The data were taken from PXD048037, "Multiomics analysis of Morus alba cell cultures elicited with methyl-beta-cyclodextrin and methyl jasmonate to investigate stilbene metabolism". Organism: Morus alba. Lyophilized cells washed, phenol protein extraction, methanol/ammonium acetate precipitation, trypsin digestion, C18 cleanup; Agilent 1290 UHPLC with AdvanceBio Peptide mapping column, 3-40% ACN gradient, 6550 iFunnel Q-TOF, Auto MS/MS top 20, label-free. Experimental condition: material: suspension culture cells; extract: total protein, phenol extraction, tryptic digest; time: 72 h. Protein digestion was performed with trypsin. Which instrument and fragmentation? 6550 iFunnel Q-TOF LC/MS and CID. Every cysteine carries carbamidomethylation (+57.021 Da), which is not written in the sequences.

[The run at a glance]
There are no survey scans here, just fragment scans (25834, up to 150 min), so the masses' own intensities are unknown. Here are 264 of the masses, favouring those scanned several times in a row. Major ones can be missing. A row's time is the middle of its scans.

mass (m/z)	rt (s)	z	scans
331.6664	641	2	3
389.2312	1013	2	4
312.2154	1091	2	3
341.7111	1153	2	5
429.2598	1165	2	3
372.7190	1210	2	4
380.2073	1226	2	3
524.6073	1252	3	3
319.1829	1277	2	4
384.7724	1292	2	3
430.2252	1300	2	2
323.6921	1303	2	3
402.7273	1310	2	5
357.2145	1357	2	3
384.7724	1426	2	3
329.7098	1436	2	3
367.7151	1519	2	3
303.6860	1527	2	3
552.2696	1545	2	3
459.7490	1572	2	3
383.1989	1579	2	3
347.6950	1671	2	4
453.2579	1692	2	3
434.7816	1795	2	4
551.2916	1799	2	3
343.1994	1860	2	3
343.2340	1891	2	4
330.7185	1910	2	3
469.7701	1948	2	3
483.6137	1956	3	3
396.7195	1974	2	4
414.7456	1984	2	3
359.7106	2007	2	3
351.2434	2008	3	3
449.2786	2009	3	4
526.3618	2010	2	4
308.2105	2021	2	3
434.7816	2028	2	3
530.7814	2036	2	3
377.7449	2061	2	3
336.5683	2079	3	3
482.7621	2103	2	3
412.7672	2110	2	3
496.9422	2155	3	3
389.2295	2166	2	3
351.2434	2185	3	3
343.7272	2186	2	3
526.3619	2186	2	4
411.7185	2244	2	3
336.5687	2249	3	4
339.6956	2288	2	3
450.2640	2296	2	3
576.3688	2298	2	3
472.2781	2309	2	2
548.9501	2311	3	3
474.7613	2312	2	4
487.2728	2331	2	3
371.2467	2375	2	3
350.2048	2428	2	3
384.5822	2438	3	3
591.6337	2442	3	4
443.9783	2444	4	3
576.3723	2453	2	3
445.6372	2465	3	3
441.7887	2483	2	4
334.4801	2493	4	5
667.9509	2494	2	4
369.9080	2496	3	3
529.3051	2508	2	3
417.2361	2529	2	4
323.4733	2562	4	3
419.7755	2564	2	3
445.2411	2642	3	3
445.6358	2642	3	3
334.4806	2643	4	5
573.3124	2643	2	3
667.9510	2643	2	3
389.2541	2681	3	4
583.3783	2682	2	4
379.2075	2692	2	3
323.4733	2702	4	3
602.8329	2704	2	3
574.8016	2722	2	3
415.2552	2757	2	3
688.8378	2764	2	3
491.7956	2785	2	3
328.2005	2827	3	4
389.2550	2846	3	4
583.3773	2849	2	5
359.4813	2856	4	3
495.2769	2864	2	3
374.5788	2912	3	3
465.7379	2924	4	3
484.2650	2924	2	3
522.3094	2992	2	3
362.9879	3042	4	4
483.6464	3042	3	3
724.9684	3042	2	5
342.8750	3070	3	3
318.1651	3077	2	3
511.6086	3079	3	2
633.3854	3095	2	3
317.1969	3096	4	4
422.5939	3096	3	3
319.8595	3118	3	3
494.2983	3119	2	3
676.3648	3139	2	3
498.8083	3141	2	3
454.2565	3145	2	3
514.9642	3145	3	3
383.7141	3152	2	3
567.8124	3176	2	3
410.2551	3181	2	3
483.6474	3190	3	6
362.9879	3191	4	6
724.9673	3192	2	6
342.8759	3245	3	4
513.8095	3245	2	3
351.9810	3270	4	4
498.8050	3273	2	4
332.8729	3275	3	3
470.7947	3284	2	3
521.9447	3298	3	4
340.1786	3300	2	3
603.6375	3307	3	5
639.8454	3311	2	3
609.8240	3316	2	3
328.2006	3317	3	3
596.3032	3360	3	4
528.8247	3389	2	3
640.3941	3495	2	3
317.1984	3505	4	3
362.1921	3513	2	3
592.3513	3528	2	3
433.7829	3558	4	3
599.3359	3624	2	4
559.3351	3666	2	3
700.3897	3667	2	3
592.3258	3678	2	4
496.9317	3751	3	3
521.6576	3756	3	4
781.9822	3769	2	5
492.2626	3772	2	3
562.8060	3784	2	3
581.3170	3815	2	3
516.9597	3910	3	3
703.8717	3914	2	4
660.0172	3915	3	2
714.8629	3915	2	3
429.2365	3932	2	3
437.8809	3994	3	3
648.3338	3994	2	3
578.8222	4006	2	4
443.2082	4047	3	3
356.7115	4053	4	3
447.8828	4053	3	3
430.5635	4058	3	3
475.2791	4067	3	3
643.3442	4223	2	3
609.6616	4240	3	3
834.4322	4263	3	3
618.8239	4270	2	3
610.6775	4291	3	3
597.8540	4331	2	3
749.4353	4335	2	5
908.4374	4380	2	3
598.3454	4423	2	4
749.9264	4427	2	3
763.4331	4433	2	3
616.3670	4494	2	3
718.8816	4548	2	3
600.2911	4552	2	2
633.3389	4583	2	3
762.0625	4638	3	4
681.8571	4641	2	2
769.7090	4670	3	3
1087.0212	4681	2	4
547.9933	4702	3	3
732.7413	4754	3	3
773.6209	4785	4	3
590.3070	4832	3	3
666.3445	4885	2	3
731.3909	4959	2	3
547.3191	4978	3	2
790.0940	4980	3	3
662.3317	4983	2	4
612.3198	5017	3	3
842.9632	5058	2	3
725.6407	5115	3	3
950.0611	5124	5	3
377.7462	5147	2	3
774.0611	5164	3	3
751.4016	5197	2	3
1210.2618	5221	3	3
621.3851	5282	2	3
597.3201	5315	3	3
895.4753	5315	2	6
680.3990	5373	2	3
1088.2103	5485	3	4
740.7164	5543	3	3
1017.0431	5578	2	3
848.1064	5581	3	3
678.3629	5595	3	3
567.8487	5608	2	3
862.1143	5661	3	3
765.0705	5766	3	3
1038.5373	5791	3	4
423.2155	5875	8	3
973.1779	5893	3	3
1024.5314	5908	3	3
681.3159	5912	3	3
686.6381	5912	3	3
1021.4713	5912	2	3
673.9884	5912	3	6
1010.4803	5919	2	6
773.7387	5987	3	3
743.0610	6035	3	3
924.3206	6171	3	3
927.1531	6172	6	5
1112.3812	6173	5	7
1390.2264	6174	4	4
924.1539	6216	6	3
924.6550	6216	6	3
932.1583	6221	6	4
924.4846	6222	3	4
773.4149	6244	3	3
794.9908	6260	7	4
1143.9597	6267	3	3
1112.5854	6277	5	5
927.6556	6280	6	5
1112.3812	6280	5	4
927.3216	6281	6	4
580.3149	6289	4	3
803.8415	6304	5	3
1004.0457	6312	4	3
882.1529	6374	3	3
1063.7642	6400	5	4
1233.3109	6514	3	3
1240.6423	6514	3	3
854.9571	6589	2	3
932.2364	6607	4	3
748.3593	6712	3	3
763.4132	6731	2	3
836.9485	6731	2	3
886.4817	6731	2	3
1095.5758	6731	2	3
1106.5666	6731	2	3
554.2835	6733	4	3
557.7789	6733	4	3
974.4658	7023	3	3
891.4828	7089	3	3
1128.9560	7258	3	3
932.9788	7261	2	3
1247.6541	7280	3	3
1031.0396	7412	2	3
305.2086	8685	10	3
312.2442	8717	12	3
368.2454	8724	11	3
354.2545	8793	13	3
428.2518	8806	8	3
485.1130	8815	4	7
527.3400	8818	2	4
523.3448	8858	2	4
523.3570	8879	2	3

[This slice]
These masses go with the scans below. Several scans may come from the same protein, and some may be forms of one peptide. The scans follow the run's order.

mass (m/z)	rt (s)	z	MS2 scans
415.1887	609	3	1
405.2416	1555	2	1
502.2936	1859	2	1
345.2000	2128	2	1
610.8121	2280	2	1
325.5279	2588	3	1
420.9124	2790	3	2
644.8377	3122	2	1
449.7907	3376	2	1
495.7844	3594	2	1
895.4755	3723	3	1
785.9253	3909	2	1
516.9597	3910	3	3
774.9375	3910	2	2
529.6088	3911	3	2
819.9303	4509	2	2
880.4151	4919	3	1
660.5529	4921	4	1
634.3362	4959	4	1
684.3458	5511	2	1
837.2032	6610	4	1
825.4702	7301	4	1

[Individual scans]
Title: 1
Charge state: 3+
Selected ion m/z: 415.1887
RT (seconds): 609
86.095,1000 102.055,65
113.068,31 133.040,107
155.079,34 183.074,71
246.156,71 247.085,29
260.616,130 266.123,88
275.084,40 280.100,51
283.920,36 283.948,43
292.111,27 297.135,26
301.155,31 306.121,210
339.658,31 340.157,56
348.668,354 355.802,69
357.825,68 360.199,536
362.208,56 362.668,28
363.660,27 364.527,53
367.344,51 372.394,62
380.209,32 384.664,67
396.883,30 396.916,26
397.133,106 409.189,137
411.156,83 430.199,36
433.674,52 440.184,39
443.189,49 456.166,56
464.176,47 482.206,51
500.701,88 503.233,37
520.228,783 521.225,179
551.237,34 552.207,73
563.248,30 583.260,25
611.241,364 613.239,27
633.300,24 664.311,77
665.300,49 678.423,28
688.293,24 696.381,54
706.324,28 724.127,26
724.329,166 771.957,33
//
Peak annotations: y2 (246.156), y3 (360.199), y4 (520.228), y4++ (260.616), b3 (266.123), b5 (482.206), b6 (611.241), b6++ (306.121), b7 (724.329), b7++ (362.668), b7-H2O (706.324), b8-H2O++ (433.674), p-H2O+++ (409.189), imm(L/I) (86.095), imm(E) (102.055)
Best hit: AGHTDELCNAR
Match confidence: confident, 99%
Protein: acetyl-CoA C-acyltransferase (L484_017921, W9RJR4, Morus notabilis)

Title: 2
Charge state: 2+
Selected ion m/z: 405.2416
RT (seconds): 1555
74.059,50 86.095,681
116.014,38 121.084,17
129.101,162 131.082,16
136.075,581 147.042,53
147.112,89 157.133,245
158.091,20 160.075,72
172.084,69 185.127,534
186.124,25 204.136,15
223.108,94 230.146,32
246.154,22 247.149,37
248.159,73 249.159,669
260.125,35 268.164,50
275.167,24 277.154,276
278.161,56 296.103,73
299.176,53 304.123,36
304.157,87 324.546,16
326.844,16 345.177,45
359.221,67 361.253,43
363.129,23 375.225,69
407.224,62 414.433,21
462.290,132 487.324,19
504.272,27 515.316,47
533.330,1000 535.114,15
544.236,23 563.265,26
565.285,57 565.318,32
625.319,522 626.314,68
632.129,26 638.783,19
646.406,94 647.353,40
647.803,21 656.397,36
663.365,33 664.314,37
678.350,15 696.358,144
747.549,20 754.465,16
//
Peak annotations: y1 (147.112), y2 (248.159), y4 (462.290), y5 (533.330), y6 (646.406), b2 (277.154), b6 (663.365), y1-H2O (129.101), y2-H2O (230.146), y5-H2O (515.316), a2 (249.159), internal IA-CO (157.133), internal IA (185.127), imm(T) (74.059), imm(L/I) (86.095), imm(Y) (136.075)
Best hit: YIATITK
Match confidence: confident, 98%
Protein: NAD(P)H dehydrogenase (quinone) (L484_002936, W9SHP8, Morus notabilis)

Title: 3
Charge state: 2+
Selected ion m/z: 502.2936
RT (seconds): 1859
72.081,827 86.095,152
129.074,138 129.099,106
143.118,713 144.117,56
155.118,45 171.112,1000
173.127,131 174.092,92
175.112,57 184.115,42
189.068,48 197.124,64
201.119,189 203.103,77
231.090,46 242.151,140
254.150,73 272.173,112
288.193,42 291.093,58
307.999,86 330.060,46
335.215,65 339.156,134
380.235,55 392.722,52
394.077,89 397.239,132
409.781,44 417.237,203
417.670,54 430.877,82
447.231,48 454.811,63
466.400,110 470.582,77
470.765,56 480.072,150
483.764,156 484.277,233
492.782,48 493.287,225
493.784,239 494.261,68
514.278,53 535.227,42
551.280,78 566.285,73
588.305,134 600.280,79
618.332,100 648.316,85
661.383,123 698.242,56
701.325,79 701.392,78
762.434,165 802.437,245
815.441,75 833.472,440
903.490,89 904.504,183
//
Peak annotations: y6 (661.383), y7 (762.434), y8 (833.472), y8++ (417.237), y9 (904.504), b2 (171.112), b3 (242.151), a2 (143.118), p-H2O++ (493.287), p-NH3++ (493.784), imm(V) (72.081), imm(L/I) (86.095)
Best hit: VAATNSLLSK
Match confidence: fairly confident, 90%
Protein: acetyl-CoA C-acyltransferase (L484_017921, W9RJR4, Morus notabilis)

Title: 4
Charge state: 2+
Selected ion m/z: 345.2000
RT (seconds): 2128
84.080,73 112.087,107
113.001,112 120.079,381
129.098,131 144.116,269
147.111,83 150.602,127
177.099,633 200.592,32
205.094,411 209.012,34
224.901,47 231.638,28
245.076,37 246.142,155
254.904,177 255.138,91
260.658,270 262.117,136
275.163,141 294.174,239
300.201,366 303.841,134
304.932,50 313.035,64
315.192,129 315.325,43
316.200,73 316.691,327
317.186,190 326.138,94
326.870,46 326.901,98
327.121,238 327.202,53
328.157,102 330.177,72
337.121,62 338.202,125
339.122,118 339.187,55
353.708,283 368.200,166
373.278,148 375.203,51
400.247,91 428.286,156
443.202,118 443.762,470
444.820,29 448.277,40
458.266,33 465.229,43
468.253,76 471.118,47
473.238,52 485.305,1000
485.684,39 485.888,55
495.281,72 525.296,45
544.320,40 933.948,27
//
Peak annotations: y1 (147.111), y4 (428.286), y5 (485.305), y6++ (316.691), b2 (205.094), b3 (262.117), b4 (375.203), a2 (177.099), imm(K-NH3) (84.080), imm(F) (120.079)
Best hit: GFGLPAK
Match confidence: fairly confident, 90%
Protein: ER membrane protein complex subunit 7 beta-sandwich domain-containing protein (L484_008511, W9RLJ8, Morus notabilis)

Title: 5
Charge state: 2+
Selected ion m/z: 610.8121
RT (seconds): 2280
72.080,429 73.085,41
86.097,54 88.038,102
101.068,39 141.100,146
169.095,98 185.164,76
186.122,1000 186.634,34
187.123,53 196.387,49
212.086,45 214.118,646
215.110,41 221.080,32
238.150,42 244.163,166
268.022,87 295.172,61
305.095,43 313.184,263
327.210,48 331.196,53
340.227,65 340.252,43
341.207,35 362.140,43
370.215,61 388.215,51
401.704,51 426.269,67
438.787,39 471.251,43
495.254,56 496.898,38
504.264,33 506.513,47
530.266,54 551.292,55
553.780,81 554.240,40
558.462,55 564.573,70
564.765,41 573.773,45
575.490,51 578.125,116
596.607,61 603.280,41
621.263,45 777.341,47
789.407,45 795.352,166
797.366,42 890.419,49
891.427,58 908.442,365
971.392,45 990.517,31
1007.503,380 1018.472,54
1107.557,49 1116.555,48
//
Peak annotations: y2 (244.163), y3 (331.196), y4 (388.215), y5 (551.292), y7 (795.352), y8 (908.442), y9 (1007.503), y9++ (504.264), y10++ (553.780), b2 (214.118), b3 (313.184), b4 (426.269), b8 (890.419), y4-H2O (370.215), y7-H2O (777.341), y8-NH3 (891.427), y9-H2O++ (495.254), b3-H2O (295.172), a2 (186.122), imm(V) (72.080), imm(L/I) (86.097), imm(D) (88.038)
Best hit: NVVLDEYGSPK
Match confidence: confident, 99%
Protein: RuBisCO large subunit-binding protein subunit alpha (L484_007494, W9SAI5, Morus notabilis)

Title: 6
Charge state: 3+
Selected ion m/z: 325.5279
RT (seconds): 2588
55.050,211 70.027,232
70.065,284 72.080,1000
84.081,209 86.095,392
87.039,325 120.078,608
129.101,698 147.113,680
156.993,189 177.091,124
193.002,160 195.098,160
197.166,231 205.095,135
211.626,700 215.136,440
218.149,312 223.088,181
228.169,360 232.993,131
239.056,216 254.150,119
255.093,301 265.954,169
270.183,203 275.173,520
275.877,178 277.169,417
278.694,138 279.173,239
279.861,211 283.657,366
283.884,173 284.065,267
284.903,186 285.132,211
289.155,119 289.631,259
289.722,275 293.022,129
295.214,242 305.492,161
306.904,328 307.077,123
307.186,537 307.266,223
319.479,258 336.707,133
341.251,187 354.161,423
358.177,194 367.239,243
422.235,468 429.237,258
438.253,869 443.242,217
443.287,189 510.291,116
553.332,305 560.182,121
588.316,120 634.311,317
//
Peak annotations: y1 (147.113), y2 (218.149), y3 (275.173), y4 (422.235), y4++ (211.626), y6 (634.311), y8++ (438.253), b2 (228.169), b3 (341.251), b5 (553.332), b5++ (277.169), y1-H2O (129.101), y8-H2O++ (429.237), internal FG (205.095), imm(P) (70.065), imm(V) (72.080), imm(K-NH3) (84.081), imm(L/I) (86.095), imm(F) (120.078)
Best hit: VKIPDFGAK
Match confidence: confident, 99%
Protein: ER membrane protein complex subunit 7 beta-sandwich domain-containing protein (L484_008511, W9RLJ8, Morus notabilis)

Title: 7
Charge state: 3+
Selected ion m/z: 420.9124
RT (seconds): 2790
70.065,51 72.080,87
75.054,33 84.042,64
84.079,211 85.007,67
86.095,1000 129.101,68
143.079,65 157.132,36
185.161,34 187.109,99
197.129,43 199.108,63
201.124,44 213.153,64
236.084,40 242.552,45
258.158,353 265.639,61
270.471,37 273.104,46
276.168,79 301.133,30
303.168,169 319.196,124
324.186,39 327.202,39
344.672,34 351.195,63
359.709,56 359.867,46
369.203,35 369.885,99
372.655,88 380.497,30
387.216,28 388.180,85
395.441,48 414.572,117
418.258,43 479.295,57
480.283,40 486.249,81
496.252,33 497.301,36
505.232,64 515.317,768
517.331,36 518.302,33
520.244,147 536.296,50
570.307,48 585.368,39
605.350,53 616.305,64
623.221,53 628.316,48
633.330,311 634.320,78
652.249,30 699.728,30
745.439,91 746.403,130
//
Peak annotations: y3 (319.196), y4 (418.258), y5 (515.317), y5++ (258.158), b2 (276.168), b4 (520.244), b5 (633.330), b6 (746.403), y1-H2O (129.101), y4-NH3++ (201.124), y5-H2O (497.301), b5-NH3 (616.305), internal KDEI (486.249), imm(P) (70.065), imm(V) (72.080), imm(L/I) (86.095)
Best hit: FKDEIIPVATK
Match confidence: confident, 99%
Protein: acetyl-CoA C-acyltransferase (L484_017921, W9RJR4, Morus notabilis)

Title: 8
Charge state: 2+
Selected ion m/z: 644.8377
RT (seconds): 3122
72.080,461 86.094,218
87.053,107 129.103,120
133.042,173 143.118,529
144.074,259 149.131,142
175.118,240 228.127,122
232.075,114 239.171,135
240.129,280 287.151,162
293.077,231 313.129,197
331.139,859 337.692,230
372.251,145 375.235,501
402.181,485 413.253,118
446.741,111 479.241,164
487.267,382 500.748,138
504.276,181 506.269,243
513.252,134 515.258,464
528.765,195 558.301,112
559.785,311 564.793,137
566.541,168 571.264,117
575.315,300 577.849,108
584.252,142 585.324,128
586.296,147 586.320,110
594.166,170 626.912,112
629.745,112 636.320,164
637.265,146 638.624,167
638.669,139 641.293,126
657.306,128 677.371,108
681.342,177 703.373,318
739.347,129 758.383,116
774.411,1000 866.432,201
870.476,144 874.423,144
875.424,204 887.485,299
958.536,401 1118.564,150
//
Peak annotations: y1 (175.118), y3 (375.235), y4 (504.276), y5 (575.315), y6 (703.373), y7 (774.411), y8 (887.485), y9 (958.536), y10 (1118.564), y10++ (559.785), b3 (331.139), b4 (402.181), b5 (515.258), b6 (586.296), y8-NH3 (870.476), b3-H2O (313.129), a2 (143.118), a5 (487.267), p-NH3++ (636.320), internal CA (232.075), imm(L/I) (86.094), imm(C(cam)) (133.042)
Best hit: GLCAIAQAESLR
Match confidence: confident, 99%
Protein: 40S ribosomal protein S3-3 (L484_027355, W9QJX2, Morus notabilis)

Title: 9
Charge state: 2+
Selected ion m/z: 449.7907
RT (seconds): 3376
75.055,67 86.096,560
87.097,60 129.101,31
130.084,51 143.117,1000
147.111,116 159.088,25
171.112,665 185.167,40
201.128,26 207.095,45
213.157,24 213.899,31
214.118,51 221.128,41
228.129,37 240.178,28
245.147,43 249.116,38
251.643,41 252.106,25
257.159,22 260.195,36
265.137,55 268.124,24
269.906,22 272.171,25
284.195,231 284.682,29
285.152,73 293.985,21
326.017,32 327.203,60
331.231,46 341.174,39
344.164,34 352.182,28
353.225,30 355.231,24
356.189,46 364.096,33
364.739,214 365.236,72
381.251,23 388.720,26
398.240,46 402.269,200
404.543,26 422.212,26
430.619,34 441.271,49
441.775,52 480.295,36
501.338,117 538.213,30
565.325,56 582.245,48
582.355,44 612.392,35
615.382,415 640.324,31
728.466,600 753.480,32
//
Peak annotations: y1 (147.111), y2 (260.195), y3 (331.231), y4 (402.269), y5 (501.338), y6 (615.382), y7 (728.466), y7++ (364.739), b2 (171.112), b3 (284.195), b4 (398.240), y1-H2O (129.101), y1-NH3 (130.084), a2 (143.117), p-NH3++ (441.271), internal NV (214.118), internal LNV (327.203), internal VAAI (355.231), internal NVAA (356.189), imm(L/I) (86.096), p-NH3++ isotope (441.775)
Best hit: GILNVAAIK
Match confidence: confident, 99%
Protein: RuBisCO large subunit-binding protein subunit alpha (L484_007494, W9SAI5, Morus notabilis)

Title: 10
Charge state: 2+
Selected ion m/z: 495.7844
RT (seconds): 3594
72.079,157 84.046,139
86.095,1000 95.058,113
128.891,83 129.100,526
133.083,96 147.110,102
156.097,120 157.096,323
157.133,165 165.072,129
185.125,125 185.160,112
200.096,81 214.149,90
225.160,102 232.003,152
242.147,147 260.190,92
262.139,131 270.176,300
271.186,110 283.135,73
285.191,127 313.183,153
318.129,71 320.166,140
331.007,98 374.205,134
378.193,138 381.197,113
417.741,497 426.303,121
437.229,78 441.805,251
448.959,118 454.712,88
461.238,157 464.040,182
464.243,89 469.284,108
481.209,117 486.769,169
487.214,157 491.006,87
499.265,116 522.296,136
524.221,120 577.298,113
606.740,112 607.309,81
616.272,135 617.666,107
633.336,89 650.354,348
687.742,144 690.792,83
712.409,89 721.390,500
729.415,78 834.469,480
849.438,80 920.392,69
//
Peak annotations: y1 (147.110), y2 (262.139), y4 (522.296), y5 (650.354), y6 (721.390), y7 (834.469), y7++ (417.741), b2 (157.096), b3 (270.176), b5 (469.284), b7 (729.415), y5-NH3 (633.336), b7-NH3 (712.409), a2 (129.100), internal QI (242.147), imm(V) (72.079), imm(Q-NH3) (84.046), imm(L/I) (86.095)
Best hit: GVIAQIFDK
Match confidence: confident, 99%
Protein: Eukaryotic translation initiation factor 4G (L484_008016, W9QJ22, Morus notabilis)

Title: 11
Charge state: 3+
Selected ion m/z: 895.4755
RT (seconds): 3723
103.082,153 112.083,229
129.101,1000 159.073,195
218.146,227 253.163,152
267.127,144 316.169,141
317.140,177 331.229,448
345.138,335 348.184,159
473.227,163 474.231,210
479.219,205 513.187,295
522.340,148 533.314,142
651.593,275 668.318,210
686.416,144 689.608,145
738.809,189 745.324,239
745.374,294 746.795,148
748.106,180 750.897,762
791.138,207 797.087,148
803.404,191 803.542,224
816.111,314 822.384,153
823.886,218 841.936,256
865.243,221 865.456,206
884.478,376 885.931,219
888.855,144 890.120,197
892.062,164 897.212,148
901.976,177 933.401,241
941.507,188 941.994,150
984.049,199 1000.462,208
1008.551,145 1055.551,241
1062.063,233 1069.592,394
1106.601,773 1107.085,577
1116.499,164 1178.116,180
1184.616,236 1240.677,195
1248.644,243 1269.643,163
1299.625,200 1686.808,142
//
Peak annotations: y2 (218.146), y3 (331.229), y14++ (750.897), y19++ (1008.551), y21++ (1106.601), b2 (159.073), b4 (345.138), b5 (473.227), b11 (1069.592), b12 (1184.616), b13 (1299.625), b25++ (1269.643), y1-H2O (129.101), b9-H2O (865.456), a4 (317.140)
Best hit: TGGEKPVTISVDDGIRPNTTLSDLAK
Match confidence: fairly confident, 90%
Protein: acetyl-CoA C-acyltransferase (L484_017921, W9RJR4, Morus notabilis)

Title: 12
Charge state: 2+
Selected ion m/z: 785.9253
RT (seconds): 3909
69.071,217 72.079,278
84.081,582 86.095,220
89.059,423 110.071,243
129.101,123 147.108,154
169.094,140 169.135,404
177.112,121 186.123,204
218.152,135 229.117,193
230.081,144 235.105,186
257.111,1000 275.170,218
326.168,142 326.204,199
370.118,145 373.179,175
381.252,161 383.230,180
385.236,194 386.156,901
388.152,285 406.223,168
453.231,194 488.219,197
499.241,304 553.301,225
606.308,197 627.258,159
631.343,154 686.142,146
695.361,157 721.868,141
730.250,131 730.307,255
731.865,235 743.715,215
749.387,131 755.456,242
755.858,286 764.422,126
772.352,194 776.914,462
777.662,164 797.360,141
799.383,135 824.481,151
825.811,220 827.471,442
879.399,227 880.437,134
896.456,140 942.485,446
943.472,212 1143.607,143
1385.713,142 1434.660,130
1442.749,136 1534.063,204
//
Peak annotations: -
Best hit: not identified

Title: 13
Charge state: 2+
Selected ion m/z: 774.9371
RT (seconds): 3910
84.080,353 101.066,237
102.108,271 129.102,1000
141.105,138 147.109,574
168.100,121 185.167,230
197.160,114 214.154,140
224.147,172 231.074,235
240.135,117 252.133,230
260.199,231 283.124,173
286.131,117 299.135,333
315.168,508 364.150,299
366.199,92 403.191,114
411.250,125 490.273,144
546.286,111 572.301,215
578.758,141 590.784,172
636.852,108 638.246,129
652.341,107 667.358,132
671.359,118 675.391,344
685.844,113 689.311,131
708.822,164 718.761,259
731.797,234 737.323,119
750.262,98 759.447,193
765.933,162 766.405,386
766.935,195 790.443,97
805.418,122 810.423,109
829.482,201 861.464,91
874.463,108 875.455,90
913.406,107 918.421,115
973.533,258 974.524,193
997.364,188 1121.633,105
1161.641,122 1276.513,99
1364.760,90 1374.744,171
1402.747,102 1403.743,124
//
Peak annotations: y2 (260.199), y6 (675.391), y7 (790.443), y8 (861.464), y10 (1121.633), b3 (315.168), b7 (759.447), b8 (874.463), b9 (973.533), b13 (1402.747), y1-H2O (129.102), y13-NH3 (1403.743), b11-H2O++ (572.301), p-H2O++ (765.933), imm(K-NH3) (84.080)
Best hit: KGELFLADVSTQLK
Match confidence: confident, 99%
Protein: Mitochondrial outer membrane protein porin of 36 kDa (L484_021090, W9R9M3, Morus notabilis)

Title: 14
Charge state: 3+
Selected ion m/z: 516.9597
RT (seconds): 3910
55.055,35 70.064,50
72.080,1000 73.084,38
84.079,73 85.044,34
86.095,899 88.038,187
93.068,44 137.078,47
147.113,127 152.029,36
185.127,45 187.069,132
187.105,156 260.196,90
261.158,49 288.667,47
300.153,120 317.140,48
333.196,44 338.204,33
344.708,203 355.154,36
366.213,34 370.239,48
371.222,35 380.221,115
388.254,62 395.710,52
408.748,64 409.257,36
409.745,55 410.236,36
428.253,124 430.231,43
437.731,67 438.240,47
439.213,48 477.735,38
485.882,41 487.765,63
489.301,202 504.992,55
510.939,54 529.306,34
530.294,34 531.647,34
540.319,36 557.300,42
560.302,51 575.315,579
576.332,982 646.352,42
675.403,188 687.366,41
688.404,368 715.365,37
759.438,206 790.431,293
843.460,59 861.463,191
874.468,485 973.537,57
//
Same neutral mass as scan 13, in a different charge state and at about the same time. Recurring here: that scan's b7, b8, b9, y2, y6, y7 and y8.
Peak annotations: y1 (147.113), y2 (260.196), y3 (388.254), y4 (489.301), y5 (576.332), y5++ (288.667), y6 (675.403), y6++ (338.204), y7 (790.431), y8 (861.463), b4 (428.253), b5 (575.315), b6 (688.404), b6++ (344.708), b7 (759.438), b7++ (380.221), b8 (874.468), b8++ (437.731), b9 (973.537), y3-NH3 (371.222), y8-H2O (843.460), b4-H2O (410.236), b5-H2O (557.300), internal LA (185.127), internal GE (187.069), internal VS (187.105), internal LF (261.158), internal GEL (300.153), internal STQL (430.231), imm(V) (72.080), imm(K-NH3) (84.079), imm(L/I) (86.095), imm(D) (88.038), imm(V) isotope (73.084)
Best hit: KGELFLADVSTQLK
Match confidence: confident, 99%
Protein: Mitochondrial outer membrane protein porin of 36 kDa (L484_021090, W9R9M3, Morus notabilis)

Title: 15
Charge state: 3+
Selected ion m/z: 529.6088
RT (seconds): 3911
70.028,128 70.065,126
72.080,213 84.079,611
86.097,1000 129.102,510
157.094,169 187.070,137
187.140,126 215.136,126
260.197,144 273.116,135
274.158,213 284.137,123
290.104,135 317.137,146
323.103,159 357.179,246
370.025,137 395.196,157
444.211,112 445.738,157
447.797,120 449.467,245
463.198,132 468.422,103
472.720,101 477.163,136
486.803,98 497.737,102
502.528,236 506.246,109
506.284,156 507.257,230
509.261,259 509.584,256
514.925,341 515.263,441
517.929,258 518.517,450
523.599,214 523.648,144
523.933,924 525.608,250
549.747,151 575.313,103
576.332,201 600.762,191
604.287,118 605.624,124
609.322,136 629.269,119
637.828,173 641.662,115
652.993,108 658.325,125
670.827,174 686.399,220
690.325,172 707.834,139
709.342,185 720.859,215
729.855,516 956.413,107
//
Peak annotations: -
Best hit: unassigned

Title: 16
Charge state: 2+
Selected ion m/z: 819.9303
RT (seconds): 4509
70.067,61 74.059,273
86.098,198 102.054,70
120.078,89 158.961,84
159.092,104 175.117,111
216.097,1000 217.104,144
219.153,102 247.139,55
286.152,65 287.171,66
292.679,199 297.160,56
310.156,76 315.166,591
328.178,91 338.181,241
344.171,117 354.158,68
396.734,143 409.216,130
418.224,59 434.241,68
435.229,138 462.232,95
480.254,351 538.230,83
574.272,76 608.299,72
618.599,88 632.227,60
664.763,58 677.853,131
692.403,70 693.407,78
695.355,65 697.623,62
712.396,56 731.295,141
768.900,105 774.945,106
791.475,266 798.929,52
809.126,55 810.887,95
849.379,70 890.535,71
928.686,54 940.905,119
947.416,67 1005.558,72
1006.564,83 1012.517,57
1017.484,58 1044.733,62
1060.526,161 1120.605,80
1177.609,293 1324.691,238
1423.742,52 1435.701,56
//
Peak annotations: y1 (175.117), y2 (338.181), y3 (409.216), y4 (480.254), y6 (692.403), y7 (791.475), y8 (890.535), y9 (1005.558), y10 (1120.605), y11 (1177.609), y12 (1324.691), y13 (1423.742), y13++ (712.396), b2 (216.097), b3 (315.166), b4 (462.232), b10 (1060.526), b3-H2O (297.160), b7-H2O (731.295), a1 (74.059), a3 (287.171), a4 (434.241), imm(L/I) (86.098), imm(F) (120.078), y9 isotope (1006.564)
Best hit: TNVFGDDVVIVAAYR
Match confidence: confident, 99%
Protein: acetyl-CoA C-acyltransferase (L484_017921, W9RJR4, Morus notabilis)

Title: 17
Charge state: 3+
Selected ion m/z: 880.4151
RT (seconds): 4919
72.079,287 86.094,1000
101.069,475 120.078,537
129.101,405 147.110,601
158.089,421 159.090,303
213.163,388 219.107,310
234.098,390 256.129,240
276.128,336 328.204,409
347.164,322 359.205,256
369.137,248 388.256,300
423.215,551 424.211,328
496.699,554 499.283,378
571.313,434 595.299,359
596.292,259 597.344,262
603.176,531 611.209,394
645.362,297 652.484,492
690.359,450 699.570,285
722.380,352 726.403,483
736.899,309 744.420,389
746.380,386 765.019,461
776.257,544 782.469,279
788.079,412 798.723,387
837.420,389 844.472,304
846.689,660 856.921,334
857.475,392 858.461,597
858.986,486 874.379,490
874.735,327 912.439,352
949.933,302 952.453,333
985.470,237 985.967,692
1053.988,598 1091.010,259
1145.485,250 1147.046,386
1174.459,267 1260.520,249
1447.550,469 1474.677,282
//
Peak annotations: y4 (595.299), y6 (837.420), y7 (952.453), y11++ (690.359), y14++ (856.921), y16++ (949.933), y17++ (985.470), y18++ (1053.988), y19++ (1147.046), b10 (1145.485), b11 (1260.520), p-NH3+++ (874.735), internal VWH (423.215), imm(V) (72.079), imm(L/I) (86.094), imm(F) (120.078), imm(W) (159.090)
Best hit: SCVWHAADFADGELKDELFCIR
Match confidence: fairly confident, 90%
Protein: Ran-binding protein 1-b-like protein (L484_007590, W9RUR3, Morus notabilis)

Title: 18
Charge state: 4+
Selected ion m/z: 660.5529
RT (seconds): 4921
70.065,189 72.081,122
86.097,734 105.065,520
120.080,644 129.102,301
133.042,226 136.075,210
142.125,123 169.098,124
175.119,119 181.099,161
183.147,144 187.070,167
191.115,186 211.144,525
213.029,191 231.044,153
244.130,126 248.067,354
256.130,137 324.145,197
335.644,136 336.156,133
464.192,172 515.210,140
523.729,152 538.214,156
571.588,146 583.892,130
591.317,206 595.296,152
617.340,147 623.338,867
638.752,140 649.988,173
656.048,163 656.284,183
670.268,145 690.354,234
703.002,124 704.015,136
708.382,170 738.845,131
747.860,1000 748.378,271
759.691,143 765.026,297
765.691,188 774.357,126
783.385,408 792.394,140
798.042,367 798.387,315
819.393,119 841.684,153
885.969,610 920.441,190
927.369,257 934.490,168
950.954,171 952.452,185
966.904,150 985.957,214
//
The same neutral mass as scan 17, in a different charge state and at about the same time. Recurring here: that scan's y4, y7 and y11++.
Peak annotations: y1 (175.119), y4 (595.296), y5 (708.382), y7 (952.452), y11++ (690.354), y12++ (747.860), y13++ (783.385), y18+++ (703.002), y19+++ (765.026), y20+++ (798.042), b2 (248.067), b5 (670.268), b5++ (335.644), b8 (927.369), b8++ (464.192), b4-H2O (515.210), p-H2O++++ (656.048), imm(V) (72.081), imm(L/I) (86.097), imm(F) (120.080), imm(C(cam)) (133.042)
Best hit: SCVWHAADFADGELKDELFCIR
Match confidence: fairly confident, 90%
Protein: Ran-binding protein 1-b-like protein (L484_007590, W9RUR3, Morus notabilis)

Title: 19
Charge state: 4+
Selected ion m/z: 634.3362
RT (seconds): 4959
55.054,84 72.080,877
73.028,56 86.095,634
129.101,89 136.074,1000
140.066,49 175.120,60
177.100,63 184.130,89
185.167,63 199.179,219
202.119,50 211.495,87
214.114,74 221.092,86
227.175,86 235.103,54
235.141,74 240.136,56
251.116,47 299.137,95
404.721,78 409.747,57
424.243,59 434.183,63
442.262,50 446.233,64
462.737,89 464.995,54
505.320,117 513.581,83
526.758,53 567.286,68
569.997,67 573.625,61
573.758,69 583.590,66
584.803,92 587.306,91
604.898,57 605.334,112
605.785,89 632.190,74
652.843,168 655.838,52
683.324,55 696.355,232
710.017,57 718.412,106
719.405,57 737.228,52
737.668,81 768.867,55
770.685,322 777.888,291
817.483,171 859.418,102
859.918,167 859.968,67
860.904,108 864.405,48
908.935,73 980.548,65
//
Peak annotations: y10++ (587.306), y11++ (652.843), y12++ (696.355), y13++ (777.888), y14++ (859.418), y15++ (908.935), b4 (442.262), b5 (605.334), b6 (718.412), b7 (817.483), b8 (980.548), b14++ (859.918), b14+++ (573.625), y1-H2O (129.101), y13-H2O++ (768.867), internal YG (221.092), imm(V) (72.080), imm(L/I) (86.095), imm(Y) (136.074)
Best hit: (+42.01)-ATKVYIVYYSMYGHVEKLAEK
Match confidence: fairly confident, 90%
Protein: NAD(P)H dehydrogenase (quinone) (L484_002936, W9SHP8, Morus notabilis)

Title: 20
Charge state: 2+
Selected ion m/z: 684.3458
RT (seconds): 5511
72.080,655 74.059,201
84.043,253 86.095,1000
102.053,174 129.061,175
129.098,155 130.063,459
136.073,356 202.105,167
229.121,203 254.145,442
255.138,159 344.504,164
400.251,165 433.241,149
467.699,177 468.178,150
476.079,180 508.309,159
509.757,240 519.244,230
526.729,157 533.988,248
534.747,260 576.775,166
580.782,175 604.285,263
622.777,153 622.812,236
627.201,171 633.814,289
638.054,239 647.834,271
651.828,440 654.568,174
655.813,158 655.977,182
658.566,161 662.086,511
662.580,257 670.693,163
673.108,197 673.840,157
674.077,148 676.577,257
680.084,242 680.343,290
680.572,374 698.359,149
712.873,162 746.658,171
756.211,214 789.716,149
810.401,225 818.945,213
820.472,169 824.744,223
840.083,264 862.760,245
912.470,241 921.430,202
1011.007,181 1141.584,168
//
Peak annotations: -
Best hit: unassigned

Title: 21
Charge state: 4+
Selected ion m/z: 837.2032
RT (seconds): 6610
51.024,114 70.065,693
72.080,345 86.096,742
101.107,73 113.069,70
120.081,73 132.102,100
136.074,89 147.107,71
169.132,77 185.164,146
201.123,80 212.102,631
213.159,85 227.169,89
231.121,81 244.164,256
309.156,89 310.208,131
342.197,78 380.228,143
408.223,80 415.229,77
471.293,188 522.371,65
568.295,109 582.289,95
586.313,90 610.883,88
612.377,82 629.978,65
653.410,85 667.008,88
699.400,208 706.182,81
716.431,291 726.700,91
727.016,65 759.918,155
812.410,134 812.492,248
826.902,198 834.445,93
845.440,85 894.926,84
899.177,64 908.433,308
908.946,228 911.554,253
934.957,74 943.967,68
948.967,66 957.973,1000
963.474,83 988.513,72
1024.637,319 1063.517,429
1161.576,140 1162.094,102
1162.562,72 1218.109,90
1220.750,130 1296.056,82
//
Peak annotations: y2 (244.164), y4 (471.293), y5 (586.313), y6 (699.400), y7 (812.492), y8 (911.554), y9 (1024.637), y11 (1220.750), y11++ (610.883), y13++ (716.431), b10++ (582.289), b14++ (826.902), b15++ (908.433), b16++ (957.973), b18++ (1063.517), b20++ (1161.576), b21++ (1218.109), b21+++ (812.410), b22+++ (845.440), b16-H2O++ (948.967), internal VL-CO (185.164), internal PN (212.102), internal VL (213.159), internal PNP (309.156), internal VPNP (408.223), imm(P) (70.065), imm(V) (72.080), imm(L/I) (86.096), imm(K) (101.107), imm(F) (120.081), imm(Y) (136.074)
Best hit: LRENDLDIHGLFNDYVPNPVLVIIDVQPK
Match confidence: fairly confident, 90%
Protein: Putative 26S proteasome non-ATPase regulatory subunit 7 (L484_026375, W9R630, Morus notabilis)

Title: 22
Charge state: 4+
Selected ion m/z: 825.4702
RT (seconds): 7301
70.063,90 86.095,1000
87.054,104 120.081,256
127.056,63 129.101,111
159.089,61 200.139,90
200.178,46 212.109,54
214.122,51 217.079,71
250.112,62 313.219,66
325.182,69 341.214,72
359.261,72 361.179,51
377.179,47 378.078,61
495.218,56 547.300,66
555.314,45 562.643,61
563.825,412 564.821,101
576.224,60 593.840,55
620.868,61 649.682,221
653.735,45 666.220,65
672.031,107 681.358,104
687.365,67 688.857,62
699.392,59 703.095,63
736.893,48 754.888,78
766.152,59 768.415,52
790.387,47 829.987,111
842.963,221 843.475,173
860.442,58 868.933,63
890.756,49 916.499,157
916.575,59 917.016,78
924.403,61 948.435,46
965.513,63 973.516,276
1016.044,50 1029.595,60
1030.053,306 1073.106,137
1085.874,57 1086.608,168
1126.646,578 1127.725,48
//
Peak annotations: y3 (359.261), y9 (1029.595), y10 (1126.646), y10++ (563.825), b9++ (547.300), b14++ (842.963), b15++ (916.499), b16++ (973.516), b17++ (1030.053), b18++ (1086.608), y1-H2O (129.101), y10-NH3++ (555.314), imm(P) (70.063), imm(L/I) (86.095), imm(N) (87.054), imm(F) (120.081)
Best hit: LPLNHEILYHLQNVFNLLPNLNISELVK selected as M+1
Match confidence: fairly confident, 90%
Protein: Putative 26S proteasome non-ATPase regulatory subunit 7 (L484_026375, W9R630, Morus notabilis)

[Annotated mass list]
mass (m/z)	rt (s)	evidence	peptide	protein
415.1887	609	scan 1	AGHTDELCNAR	acetyl-CoA C-acyltransferase (W9RJR4)
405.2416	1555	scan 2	YIATITK	NAD(P)H dehydrogenase (quinone) (W9SHP8)
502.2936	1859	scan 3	VAATNSLLSK	acetyl-CoA C-acyltransferase (W9RJR4)
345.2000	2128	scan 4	GFGLPAK	ER membrane protein complex subunit 7 beta-sandwich domain-containing protein (W9RLJ8)
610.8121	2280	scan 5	NVVLDEYGSPK	RuBisCO large subunit-binding protein subunit alpha (W9SAI5)
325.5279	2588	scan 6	VKIPDFGAK	ER membrane protein complex subunit 7 beta-sandwich domain-containing protein (W9RLJ8)
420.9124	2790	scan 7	FKDEIIPVATK	acetyl-CoA C-acyltransferase (W9RJR4)
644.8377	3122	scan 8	GLCAIAQAESLR	40S ribosomal protein S3-3 (W9QJX2)
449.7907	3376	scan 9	GILNVAAIK	RuBisCO large subunit-binding protein subunit alpha (W9SAI5)
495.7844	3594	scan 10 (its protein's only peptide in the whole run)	GVIAQIFDK	Eukaryotic translation initiation factor 4G (W9QJ22) (rests on one peptide)
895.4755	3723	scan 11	TGGEKPVTISVDDGIRPNTTLSDLAK	acetyl-CoA C-acyltransferase (W9RJR4)
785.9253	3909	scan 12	no label	-
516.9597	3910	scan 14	KGELFLADVSTQLK	Mitochondrial outer membrane protein porin of 36 kDa (W9R9M3)
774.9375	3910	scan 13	KGELFLADVSTQLK	Mitochondrial outer membrane protein porin of 36 kDa (W9R9M3)
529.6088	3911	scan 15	no label	-
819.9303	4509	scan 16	TNVFGDDVVIVAAYR	acetyl-CoA C-acyltransferase (W9RJR4)
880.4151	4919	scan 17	SCVWHAADFADGELKDELFCIR	Ran-binding protein 1-b-like protein (W9RUR3)
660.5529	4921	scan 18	SCVWHAADFADGELKDELFCIR	Ran-binding protein 1-b-like protein (W9RUR3)
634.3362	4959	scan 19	(+42.01)-ATKVYIVYYSMYGHVEKLAEK	NAD(P)H dehydrogenase (quinone) (W9SHP8)
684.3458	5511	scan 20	no label	-
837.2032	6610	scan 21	LRENDLDIHGLFNDYVPNPVLVIIDVQPK	Putative 26S proteasome non-ATPase regulatory subunit 7 (W9R630)
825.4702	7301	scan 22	LPLNHEILYHLQNVFNLLPNLNISELVK selected as M+1	Putative 26S proteasome non-ATPase regulatory subunit 7 (W9R630)

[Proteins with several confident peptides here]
- Scans 1, 3, 7, 11 and 16: 5 peptides of acetyl-CoA C-acyltransferase (L484_017921, W9RJR4, Morus notabilis). These scans cover residues 47-61, 236-246, 252-277 and 441-461 of its 464 residues.
- Scans 2 and 19: 2 peptides of NAD(P)H dehydrogenase (quinone) (L484_002936, W9SHP8, Morus notabilis). These scans cover residues 2-22 and 191-197 of its 203 residues.
- Scans 4 and 6: 2 peptides of ER membrane protein complex subunit 7 beta-sandwich domain-containing protein (L484_008511, W9RLJ8, Morus notabilis). These scans cover residues 43-58 of its 210 residues.
- Scans 5 and 9: 2 peptides of RuBisCO large subunit-binding protein subunit alpha (L484_007494, W9SAI5, Morus notabilis). These scans cover residues 81-91 and 312-320 of its 585 residues.
- Scans 21 and 22: 2 peptides of Putative 26S proteasome non-ATPase regulatory subunit 7 (L484_026375, W9R630, Morus notabilis). These scans cover residues 108-136 and 228-255 of its 310 residues.